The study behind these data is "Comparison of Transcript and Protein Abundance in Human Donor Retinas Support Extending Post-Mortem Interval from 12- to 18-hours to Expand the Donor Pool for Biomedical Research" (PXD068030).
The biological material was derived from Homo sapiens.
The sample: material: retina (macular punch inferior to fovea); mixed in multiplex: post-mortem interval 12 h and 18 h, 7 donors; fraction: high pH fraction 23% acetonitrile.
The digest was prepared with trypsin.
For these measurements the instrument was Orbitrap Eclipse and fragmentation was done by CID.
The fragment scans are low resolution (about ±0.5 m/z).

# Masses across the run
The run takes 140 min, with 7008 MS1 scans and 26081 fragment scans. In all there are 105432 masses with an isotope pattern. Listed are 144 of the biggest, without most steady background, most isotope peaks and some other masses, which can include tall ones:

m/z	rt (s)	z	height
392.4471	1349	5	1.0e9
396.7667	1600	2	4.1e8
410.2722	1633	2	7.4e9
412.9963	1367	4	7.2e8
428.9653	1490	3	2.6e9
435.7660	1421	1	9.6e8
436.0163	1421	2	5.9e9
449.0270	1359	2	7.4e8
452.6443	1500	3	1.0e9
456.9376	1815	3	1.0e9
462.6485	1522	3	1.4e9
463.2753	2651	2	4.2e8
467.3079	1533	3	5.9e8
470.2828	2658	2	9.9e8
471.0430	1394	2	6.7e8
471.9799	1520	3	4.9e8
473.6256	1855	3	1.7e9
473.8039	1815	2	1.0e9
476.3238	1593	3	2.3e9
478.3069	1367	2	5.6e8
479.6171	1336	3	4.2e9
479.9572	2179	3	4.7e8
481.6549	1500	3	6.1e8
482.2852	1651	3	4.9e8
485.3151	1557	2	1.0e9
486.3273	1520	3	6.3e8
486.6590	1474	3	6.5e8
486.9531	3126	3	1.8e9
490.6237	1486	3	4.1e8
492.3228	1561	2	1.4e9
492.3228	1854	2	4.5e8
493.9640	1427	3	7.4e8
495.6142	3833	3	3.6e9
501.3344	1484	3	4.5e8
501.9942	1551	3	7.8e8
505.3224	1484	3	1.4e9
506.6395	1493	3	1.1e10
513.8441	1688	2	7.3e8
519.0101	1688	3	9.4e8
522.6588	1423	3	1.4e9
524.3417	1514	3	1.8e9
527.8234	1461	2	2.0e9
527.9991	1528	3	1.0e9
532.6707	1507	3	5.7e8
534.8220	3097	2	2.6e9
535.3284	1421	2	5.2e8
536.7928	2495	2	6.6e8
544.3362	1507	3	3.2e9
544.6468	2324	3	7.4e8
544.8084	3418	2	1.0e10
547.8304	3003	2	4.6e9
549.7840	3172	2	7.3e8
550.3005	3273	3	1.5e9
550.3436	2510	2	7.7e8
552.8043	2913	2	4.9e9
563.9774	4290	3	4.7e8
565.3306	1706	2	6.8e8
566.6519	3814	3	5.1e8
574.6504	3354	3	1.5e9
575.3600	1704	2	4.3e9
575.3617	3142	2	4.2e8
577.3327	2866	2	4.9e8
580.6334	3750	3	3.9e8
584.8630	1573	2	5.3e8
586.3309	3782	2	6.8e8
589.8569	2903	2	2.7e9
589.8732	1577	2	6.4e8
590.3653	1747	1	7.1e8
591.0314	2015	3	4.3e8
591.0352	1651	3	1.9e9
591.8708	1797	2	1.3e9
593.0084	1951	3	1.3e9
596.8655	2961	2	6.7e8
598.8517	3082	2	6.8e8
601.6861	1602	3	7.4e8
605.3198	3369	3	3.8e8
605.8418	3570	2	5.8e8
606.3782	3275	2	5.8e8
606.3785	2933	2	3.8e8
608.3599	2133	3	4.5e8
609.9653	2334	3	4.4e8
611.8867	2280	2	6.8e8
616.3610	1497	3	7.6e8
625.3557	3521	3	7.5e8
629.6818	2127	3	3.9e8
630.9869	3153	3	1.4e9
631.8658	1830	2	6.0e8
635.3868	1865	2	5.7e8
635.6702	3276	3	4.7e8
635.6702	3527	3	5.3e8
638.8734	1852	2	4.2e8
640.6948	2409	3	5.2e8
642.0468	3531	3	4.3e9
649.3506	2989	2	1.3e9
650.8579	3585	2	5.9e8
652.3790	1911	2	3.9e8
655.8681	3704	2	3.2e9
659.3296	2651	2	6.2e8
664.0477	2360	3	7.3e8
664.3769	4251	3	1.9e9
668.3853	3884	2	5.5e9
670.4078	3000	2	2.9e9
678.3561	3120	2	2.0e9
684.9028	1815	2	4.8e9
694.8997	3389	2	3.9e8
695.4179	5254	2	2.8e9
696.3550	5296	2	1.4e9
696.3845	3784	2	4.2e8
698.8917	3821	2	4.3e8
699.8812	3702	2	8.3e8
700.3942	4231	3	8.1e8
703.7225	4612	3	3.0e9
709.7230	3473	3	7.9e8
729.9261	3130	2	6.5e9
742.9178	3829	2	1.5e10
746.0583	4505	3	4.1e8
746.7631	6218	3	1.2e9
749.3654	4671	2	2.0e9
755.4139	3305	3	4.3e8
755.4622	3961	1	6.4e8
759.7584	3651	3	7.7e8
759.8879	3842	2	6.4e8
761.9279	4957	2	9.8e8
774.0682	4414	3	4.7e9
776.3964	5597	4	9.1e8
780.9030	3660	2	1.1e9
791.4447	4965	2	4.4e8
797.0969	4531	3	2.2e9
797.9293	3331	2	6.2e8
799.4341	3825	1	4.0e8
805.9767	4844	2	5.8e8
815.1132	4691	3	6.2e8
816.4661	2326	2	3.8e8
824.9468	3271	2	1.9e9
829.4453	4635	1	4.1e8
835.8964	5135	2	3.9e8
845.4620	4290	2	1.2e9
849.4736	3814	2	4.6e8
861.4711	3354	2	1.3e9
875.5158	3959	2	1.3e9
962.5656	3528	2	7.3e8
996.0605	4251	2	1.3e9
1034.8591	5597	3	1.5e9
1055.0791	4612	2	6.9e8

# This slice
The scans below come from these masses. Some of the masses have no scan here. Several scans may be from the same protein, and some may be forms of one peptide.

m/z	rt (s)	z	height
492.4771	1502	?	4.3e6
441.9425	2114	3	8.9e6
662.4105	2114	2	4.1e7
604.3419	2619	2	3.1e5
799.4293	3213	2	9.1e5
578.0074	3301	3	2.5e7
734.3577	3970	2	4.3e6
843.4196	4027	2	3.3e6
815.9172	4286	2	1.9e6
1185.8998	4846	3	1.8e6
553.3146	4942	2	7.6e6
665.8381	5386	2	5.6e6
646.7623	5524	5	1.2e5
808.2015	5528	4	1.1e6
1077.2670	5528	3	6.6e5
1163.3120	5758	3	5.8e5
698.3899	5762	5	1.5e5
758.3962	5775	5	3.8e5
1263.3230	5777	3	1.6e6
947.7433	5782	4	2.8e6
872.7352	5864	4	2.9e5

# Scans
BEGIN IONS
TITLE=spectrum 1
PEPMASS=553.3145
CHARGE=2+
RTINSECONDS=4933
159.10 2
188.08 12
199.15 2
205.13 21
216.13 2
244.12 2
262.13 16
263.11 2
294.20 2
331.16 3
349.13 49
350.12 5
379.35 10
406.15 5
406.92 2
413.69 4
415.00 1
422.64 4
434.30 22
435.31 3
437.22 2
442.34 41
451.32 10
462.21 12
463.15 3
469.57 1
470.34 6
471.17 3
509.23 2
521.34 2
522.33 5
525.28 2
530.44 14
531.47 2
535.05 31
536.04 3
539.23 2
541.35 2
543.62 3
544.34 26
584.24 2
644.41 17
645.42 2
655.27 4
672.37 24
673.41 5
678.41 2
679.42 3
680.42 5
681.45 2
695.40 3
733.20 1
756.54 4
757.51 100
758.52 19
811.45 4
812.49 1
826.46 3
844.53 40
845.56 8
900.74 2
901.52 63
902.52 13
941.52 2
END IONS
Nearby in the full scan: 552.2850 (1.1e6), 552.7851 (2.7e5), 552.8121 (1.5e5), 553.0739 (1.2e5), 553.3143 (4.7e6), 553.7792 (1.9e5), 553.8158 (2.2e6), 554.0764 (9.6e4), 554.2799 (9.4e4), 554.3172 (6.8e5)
Fragment assignments:
757.51	b_4
901.52	b_6
349.13	y_3
844.53	b_5
544.34	parent-H2O^2
672.37	y_6
434.30	b_1
205.13	y_1
758.52	b_4 iso1
644.41	b_3
262.13	y_2
902.52	b_6 iso1
188.08	y_1-NH3
462.21	y_4
845.56	b_5 iso1
350.12	y_3 iso1
673.41	y_6 iso1
331.16	y_3-H2O
435.31	b_1 iso1
826.46	b_5-H2O
463.15	y_4 iso1
244.12	y_2-H2O
645.42	b_3 iso1
159.10	imm(W)
Potential peptides:
  [TMTpro]-EPLISGW	very strong, 99%

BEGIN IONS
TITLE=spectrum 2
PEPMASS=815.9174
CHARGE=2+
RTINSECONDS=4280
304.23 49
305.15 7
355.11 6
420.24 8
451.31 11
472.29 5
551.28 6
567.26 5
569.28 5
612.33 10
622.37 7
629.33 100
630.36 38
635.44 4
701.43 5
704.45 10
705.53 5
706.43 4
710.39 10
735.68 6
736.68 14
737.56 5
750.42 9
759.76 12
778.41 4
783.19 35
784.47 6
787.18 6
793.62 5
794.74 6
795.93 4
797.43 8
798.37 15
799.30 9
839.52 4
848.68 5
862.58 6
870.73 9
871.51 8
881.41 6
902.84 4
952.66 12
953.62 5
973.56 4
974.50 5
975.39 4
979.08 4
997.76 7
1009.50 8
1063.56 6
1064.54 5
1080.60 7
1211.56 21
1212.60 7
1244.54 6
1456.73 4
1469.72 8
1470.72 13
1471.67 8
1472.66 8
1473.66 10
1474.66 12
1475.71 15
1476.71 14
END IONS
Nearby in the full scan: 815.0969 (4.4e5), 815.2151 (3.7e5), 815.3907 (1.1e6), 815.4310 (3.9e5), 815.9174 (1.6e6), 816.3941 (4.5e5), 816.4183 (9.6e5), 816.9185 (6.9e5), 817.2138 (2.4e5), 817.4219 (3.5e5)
Fragment assignments:
1211.56	y_11
952.66	y_8
750.42	b_5
1009.50	y_9
420.24	b_1
622.37	b_3
1080.60	y_10
1212.60	y_11 iso1
1063.56	y_10-NH3
881.41	y_7
551.28	b_2
1244.54	b_9
1064.54	y_10-NH3 iso1
953.62	y_8 iso1
1456.73	b_11
Potential peptides:
  [TMTpro]-DMAGAAMYELVR	strong, 85%

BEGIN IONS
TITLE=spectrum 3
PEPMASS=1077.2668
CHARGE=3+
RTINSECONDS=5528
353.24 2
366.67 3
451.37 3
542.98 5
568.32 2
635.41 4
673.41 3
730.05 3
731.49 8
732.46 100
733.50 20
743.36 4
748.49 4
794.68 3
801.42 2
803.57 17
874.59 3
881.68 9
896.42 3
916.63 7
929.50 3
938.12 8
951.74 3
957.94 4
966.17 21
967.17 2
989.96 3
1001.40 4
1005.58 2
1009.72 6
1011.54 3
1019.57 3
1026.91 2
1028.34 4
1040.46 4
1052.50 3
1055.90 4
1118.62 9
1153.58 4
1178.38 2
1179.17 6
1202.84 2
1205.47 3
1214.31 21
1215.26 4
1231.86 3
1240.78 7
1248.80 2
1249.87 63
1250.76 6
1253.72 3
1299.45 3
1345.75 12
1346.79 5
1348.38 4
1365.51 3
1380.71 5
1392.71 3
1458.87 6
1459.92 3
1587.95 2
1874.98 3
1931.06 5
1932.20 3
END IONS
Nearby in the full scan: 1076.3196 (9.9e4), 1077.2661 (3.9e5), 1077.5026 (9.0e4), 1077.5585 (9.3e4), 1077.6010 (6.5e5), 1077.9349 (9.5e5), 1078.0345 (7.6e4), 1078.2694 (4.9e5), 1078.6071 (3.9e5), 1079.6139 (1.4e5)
Fragment assignments:
732.46	y_4
1249.87	b_21^2
966.17	b_15^2
1214.31	b_20^2
733.50	y_4 iso1
803.57	y_5
1345.75	b_10
1118.62	b_8
916.63	b_14^2
1240.78	b_21-H2O^2
1458.87	b_11
1009.72	b_16^2
542.98	y_8^2
1931.06	b_15
635.41	y_3
748.49	b_5
874.59	y_6
451.37	y_1
1459.92	b_11 iso1
1932.20	b_15 iso1
794.68	b_12^2
1005.58	b_7
1587.95	b_12
Potential peptides:
  [TMTpro]-VASSVEQLNIIEDEVSQPLAAPPSK[TMTpro]	very strong, 99%

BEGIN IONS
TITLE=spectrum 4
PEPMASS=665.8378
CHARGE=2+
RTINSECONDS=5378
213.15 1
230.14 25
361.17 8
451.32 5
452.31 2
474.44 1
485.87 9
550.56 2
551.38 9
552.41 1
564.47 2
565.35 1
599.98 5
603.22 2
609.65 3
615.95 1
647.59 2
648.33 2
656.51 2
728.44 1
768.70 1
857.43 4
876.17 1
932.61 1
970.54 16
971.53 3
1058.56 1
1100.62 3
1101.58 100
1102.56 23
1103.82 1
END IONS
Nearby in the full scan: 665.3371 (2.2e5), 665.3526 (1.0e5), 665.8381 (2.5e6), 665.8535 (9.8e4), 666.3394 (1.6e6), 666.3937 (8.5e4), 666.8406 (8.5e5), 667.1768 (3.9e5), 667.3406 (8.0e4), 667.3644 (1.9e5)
Fragment assignments:
1101.58	b_6
230.14	y_2
1102.56	b_6 iso1
970.54	b_5
361.17	y_3
857.43	b_4
971.53	b_5 iso1
728.44	b_3
Potential peptides:
  [TMTpro]-EFFEIMPN	very strong, 99%

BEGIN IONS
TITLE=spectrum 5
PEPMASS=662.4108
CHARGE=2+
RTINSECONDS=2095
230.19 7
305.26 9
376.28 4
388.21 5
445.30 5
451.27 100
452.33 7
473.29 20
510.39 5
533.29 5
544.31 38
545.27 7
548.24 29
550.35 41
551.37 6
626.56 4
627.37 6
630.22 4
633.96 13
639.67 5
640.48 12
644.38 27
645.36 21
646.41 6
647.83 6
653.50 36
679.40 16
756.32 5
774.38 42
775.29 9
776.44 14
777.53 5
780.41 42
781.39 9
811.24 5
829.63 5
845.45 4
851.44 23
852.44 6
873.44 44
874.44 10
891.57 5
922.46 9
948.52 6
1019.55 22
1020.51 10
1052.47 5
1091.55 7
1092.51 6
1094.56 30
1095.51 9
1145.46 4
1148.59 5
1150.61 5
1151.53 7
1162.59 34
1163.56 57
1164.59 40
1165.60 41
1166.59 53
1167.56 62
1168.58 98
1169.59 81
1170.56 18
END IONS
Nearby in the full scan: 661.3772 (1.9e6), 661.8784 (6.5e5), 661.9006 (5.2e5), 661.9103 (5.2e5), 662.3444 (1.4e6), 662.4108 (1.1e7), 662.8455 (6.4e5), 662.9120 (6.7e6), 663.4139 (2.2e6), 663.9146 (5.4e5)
Fragment assignments:
451.27	y_1
873.44	b_6
774.38	b_5
780.41	y_4
550.35	y_2
544.31	b_3
653.50	parent-H2O^2
851.44	y_5
645.36	b_4
473.29	b_2
679.40	y_3
874.44	b_6 iso1
922.46	y_6
781.39	y_4 iso1
775.29	b_5 iso1
452.33	y_1 iso1
545.27	b_3 iso1
852.44	y_5 iso1
646.41	b_4 iso1
551.37	y_2 iso1
627.37	b_4-H2O
533.29	y_2-NH3
445.30	a_2
756.32	b_5-H2O
845.45	a_6
Potential peptides:
  [TMTpro]-PAATEVK[TMTpro]	strong, 90%

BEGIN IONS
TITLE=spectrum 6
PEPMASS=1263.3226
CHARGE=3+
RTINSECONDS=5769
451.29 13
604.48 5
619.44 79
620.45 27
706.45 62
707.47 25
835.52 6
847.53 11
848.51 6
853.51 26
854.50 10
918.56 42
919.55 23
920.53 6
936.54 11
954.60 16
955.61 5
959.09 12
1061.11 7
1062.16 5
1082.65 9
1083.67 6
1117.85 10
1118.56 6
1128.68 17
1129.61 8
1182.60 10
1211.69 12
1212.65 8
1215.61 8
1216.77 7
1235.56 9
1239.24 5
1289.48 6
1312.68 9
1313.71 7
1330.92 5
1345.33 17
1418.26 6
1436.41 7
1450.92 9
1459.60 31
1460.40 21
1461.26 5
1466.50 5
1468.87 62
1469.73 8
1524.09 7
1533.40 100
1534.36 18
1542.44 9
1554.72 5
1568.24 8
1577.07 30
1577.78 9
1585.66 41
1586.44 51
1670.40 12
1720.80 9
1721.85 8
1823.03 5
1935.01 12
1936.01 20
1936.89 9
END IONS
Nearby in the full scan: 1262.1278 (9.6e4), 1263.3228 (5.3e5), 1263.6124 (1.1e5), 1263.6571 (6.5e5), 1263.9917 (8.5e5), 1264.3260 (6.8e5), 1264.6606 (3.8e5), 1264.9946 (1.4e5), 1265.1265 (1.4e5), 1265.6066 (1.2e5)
Fragment assignments:
619.44	y_3
706.45	y_4
918.56	b_6
1585.66	b_26^2
1459.60	b_24-H2O^2
620.45	y_3 iso1
853.51	y_5
707.47	y_4 iso1
919.55	b_6 iso1
1128.68	b_8
954.60	y_6
451.29	y_1
1935.01	b_15
959.09	b_15-H2O^2
1211.69	y_8
847.53	b_5
936.54	y_6-H2O
1117.85	b_18^2
854.50	y_5 iso1
1312.68	y_9
1720.80	b_13
1082.65	y_7
1129.61	b_8 iso1
1212.65	y_8 iso1
1721.85	b_13 iso1
1215.61	b_9
1216.77	b_9 iso1
1061.11	b_17^2
1083.67	y_7 iso1
835.52	y_5-H2O
848.51	b_5 iso1
955.61	y_6 iso1
604.48	b_3
1554.72	y_11
Potential peptides:
  [TMTpro]-SLVQDAPLSDC[Carbamidomethyl]TETIEGLELTEQTFSPAK[TMTpro]	very strong, 99%

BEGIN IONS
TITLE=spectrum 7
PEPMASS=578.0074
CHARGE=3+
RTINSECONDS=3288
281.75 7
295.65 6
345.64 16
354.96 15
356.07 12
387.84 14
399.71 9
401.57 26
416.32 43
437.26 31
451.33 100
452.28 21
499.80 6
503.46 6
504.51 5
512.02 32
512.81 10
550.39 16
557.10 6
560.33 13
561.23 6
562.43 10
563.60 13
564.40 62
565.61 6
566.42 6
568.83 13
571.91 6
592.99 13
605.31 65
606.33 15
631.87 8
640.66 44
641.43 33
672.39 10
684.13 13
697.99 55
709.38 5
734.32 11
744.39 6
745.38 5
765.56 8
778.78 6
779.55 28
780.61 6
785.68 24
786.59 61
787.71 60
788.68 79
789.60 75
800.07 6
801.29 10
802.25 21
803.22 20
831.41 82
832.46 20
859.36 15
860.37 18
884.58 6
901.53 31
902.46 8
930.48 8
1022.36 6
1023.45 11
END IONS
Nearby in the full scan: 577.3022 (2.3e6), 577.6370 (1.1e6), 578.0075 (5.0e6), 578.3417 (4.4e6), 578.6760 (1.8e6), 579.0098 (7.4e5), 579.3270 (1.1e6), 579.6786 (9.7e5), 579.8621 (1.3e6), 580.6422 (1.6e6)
Fragment assignments:
451.33	y_3
831.41	y_7
605.31	y_5
564.40	b_7^2
697.99	b_10^2
416.32	y_7^2
901.53	b_5
779.55	b_11^2
452.28	y_3 iso1
832.46	y_7 iso1
345.64	b_3^2
606.33	y_5 iso1
592.99	b_8^2
734.32	y_6
672.39	b_3-NH3
562.43	a_2
930.48	y_8
902.46	b_5 iso1
295.65	b_2^2
884.58	b_5-NH3
499.80	b_6^2
Potential peptides:
  [TMTpro]-REVLVPEGPLYR	very strong, 99%

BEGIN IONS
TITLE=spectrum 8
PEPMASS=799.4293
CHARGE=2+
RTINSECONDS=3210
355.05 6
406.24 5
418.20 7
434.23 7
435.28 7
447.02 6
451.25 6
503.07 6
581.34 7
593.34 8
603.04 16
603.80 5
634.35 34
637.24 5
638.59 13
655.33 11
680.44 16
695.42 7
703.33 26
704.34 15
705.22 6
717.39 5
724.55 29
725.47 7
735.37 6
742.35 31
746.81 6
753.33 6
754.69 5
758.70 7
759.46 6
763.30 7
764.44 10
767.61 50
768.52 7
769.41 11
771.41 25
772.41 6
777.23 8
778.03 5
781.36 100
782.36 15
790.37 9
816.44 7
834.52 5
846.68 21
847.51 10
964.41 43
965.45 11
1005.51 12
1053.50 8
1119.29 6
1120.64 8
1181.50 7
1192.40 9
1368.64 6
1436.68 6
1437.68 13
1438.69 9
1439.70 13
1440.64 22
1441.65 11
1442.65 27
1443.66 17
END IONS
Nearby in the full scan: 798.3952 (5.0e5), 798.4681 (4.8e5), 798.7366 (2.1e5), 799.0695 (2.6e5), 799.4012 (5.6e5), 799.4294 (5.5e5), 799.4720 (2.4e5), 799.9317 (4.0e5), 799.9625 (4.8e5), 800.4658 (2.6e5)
Fragment assignments:
964.41	y_9
634.35	b_3
703.33	b_4-H2O
704.34	b_4-H2O iso1
1005.51	b_7
965.45	y_9 iso1
764.44	y_7
1192.40	y_11
790.37	parent-H2O^2
593.34	y_5
816.44	b_5-H2O
834.52	b_5
406.24	b_1
Potential peptides:
  [TMTpro]-TLDSLGNPSAYR	weak, 55%

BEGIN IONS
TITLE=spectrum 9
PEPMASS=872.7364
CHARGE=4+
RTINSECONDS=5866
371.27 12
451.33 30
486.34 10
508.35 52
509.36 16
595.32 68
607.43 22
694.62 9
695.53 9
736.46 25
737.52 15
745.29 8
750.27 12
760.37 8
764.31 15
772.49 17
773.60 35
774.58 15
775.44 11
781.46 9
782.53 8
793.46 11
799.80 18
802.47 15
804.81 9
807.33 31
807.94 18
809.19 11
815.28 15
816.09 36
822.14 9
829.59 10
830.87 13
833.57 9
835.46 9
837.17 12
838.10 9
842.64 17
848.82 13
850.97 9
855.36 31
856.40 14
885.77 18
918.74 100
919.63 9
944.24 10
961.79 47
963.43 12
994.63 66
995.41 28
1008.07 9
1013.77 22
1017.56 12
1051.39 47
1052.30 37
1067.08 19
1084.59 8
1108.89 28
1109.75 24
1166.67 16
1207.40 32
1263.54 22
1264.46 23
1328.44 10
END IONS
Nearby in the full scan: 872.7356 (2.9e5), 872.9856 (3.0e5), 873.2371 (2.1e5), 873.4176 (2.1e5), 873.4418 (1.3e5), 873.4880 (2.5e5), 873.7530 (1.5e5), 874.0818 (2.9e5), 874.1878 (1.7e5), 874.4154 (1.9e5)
Fragment assignments:
508.35	y_2
1051.39	b_17^2
451.33	y_1
1108.89	b_18^2
736.46	y_4
607.43	y_3
1263.54	b_21^2
772.49	y_11^2
509.36	y_2 iso1
737.52	y_4 iso1
1017.56	b_8-NH3
963.43	y_6
694.62	y_10^2
835.46	y_5
Potential peptides:
  [TMTpro]-TGDGAQAEDLLLEVDLRDPVLQVEVGK[TMTpro]	strong, 90%

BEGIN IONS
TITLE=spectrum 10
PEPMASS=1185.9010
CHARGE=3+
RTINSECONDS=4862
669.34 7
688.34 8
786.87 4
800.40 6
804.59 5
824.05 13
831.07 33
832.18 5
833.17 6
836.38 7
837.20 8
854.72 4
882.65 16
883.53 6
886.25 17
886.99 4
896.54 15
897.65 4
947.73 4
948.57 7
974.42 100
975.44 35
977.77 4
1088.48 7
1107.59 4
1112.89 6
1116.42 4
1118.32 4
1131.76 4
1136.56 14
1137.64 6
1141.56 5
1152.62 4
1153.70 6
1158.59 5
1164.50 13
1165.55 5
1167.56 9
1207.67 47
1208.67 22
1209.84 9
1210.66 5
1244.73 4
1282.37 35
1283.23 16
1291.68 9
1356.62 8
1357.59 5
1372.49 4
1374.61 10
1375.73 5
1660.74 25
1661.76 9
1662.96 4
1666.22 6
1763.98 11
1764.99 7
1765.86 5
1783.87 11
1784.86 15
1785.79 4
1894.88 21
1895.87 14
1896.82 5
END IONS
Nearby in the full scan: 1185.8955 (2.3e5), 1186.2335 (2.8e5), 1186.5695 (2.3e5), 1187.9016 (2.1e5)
Fragment assignments:
974.42	y_8
1207.67	b_9
975.44	y_8 iso1
1282.37	b_22-H2O^2
831.07	y_15^2
1660.74	y_15
1208.67	b_9 iso1
1894.88	b_15
882.65	b_14^2
896.54	y_16^2
1136.56	b_8
1895.87	b_15 iso1
1763.98	b_14
1661.76	y_15 iso1
1764.99	b_14 iso1
1137.64	b_8 iso1
Potential peptides:
  [TMTpro]-LC[Carbamidomethyl]LSTDAAAPQTMVMPGGC[Carbamidomethyl]TTIPESDLEER via the M+1 peak	weak, 60%

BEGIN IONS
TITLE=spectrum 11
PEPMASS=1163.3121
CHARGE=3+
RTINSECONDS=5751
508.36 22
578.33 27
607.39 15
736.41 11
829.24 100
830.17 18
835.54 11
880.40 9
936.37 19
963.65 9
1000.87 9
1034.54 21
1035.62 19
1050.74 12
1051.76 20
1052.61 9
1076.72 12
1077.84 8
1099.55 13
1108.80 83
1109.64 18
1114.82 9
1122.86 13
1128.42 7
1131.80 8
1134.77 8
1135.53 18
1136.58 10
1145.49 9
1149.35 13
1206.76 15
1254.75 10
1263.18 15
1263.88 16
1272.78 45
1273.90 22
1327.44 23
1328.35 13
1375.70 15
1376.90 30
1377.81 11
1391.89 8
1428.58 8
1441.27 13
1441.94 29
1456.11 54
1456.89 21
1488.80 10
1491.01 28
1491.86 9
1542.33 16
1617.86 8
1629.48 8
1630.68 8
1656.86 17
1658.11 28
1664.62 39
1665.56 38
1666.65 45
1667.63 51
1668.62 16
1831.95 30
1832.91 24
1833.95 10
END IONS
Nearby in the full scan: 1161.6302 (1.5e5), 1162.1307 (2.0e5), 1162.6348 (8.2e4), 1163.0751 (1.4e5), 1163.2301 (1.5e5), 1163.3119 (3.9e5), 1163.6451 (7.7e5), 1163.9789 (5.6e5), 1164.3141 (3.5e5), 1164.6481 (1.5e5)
Same neutral mass as scan 9, at another charge, but 2 min earlier. Shared peaks include scan 9's b_18^2, b_21^2, y_2, y_3, y_4, y_5 and y_6.
Fragment assignments:
829.24	y_12^2
1108.80	b_18^2
1456.11	y_24^2
1272.78	y_9
1376.90	b_23^2
1831.95	b_15
1491.01	b_25^2
578.33	b_3
1832.91	b_15 iso1
1327.44	b_22^2
508.36	y_2
1273.90	y_9 iso1
1034.54	b_8
936.37	y_14^2
1542.33	y_26^2
607.39	y_3
1206.76	b_20^2
1375.70	b_11
1263.18	b_21^2
1099.55	b_18-H2O^2
1441.27	b_24^2
1076.72	y_7
835.54	y_5
736.41	y_4
1488.80	b_12
963.65	y_6
1000.87	y_15^2
1391.89	y_22^2
1617.86	b_13
1077.84	y_7 iso1
Potential peptides:
  [TMTpro]-TGDGAQAEDLLLEVDLRDPVLQVEVGK[TMTpro]	very strong, 99%

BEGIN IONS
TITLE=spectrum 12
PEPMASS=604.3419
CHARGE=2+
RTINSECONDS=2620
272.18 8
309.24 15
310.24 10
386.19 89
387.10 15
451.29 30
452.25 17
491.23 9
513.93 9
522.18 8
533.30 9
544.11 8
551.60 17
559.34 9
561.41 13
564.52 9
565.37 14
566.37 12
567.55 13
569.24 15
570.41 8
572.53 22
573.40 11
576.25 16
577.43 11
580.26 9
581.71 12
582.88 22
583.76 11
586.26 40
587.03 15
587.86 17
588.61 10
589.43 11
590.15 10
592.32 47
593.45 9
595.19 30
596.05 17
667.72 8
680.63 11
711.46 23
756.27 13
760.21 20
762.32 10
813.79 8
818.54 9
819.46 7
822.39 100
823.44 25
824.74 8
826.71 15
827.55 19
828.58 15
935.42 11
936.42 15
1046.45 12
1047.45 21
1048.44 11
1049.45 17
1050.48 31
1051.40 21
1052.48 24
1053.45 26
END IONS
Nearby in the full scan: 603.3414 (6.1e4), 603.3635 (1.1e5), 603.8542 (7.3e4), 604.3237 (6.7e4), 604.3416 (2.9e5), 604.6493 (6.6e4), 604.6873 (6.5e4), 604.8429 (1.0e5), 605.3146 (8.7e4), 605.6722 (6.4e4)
Fragment assignments:
822.39	b_5
386.19	y_4
595.19	parent-H2O^2
823.44	b_5 iso1
387.10	y_4 iso1
936.42	b_7
565.37	b_2
756.27	y_8
272.18	y_2
Potential peptides:
  [TMTpro]-FIAADGGPR	strong, 95%

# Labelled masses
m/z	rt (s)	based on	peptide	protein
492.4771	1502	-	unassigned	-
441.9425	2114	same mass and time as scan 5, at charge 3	[TMTpro]-PAATEVK[TMTpro]	-
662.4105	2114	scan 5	[TMTpro]-PAATEVK[TMTpro]	-
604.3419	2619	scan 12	[TMTpro]-FIAADGGPR	ATP2A2
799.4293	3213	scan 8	[TMTpro]-TLDSLGNPSAYR (uncertain)	NEFM, if the peptide is right
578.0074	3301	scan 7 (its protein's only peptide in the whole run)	[TMTpro]-REVLVPEGPLYR	IGSF8 (rests on one peptide)
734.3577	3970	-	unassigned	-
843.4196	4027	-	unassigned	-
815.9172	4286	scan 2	[TMTpro]-DMAGAAMYELVR	ATP6V1A
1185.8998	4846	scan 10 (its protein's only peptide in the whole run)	[TMTpro]-LC[Carbamidomethyl]LSTDAAAPQTMVMPGGC[Carbamidomethyl]TTIPESDLEER via the M+1 peak (uncertain)	BBS9, if the peptide is right (rests on one peptide)
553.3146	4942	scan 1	[TMTpro]-EPLISGW	ATP2A2 (or a close relative)
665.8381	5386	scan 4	[TMTpro]-EFFEIMPN	PCCB
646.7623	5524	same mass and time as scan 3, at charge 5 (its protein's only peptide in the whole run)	[TMTpro]-VASSVEQLNIIEDEVSQPLAAPPSK[TMTpro]	PITPNM2 (rests on one peptide)
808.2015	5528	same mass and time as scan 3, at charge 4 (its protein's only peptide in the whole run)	[TMTpro]-VASSVEQLNIIEDEVSQPLAAPPSK[TMTpro]	PITPNM2 (rests on one peptide)
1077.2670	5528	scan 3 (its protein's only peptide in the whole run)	[TMTpro]-VASSVEQLNIIEDEVSQPLAAPPSK[TMTpro]	PITPNM2 (rests on one peptide)
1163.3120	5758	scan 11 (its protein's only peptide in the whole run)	[TMTpro]-TGDGAQAEDLLLEVDLRDPVLQVEVGK[TMTpro]	BBS9 (rests on one peptide)
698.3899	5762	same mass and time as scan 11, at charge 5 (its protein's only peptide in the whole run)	[TMTpro]-TGDGAQAEDLLLEVDLRDPVLQVEVGK[TMTpro]	BBS9 (rests on one peptide)
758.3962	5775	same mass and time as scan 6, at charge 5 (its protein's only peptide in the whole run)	[TMTpro]-SLVQDAPLSDC[Carbamidomethyl]TETIEGLELTEQTFSPAK[TMTpro]	ADD1 (rests on one peptide)
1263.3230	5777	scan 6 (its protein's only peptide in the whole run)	[TMTpro]-SLVQDAPLSDC[Carbamidomethyl]TETIEGLELTEQTFSPAK[TMTpro]	ADD1 (rests on one peptide)
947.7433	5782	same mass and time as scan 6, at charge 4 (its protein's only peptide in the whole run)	[TMTpro]-SLVQDAPLSDC[Carbamidomethyl]TETIEGLELTEQTFSPAK[TMTpro]	ADD1 (rests on one peptide)
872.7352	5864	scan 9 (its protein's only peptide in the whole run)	[TMTpro]-TGDGAQAEDLLLEVDLRDPVLQVEVGK[TMTpro]	BBS9 (rests on one peptide)

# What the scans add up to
- Scans 1 and 12: 2 peptides of Sarcoplasmic/endoplasmic reticulum calcium ATPase 2 (ATP2A2, P16615). These scans cover residues 825-831 and 855-863 of its 1042 residues. 1 of the peptides could also come from a close relative.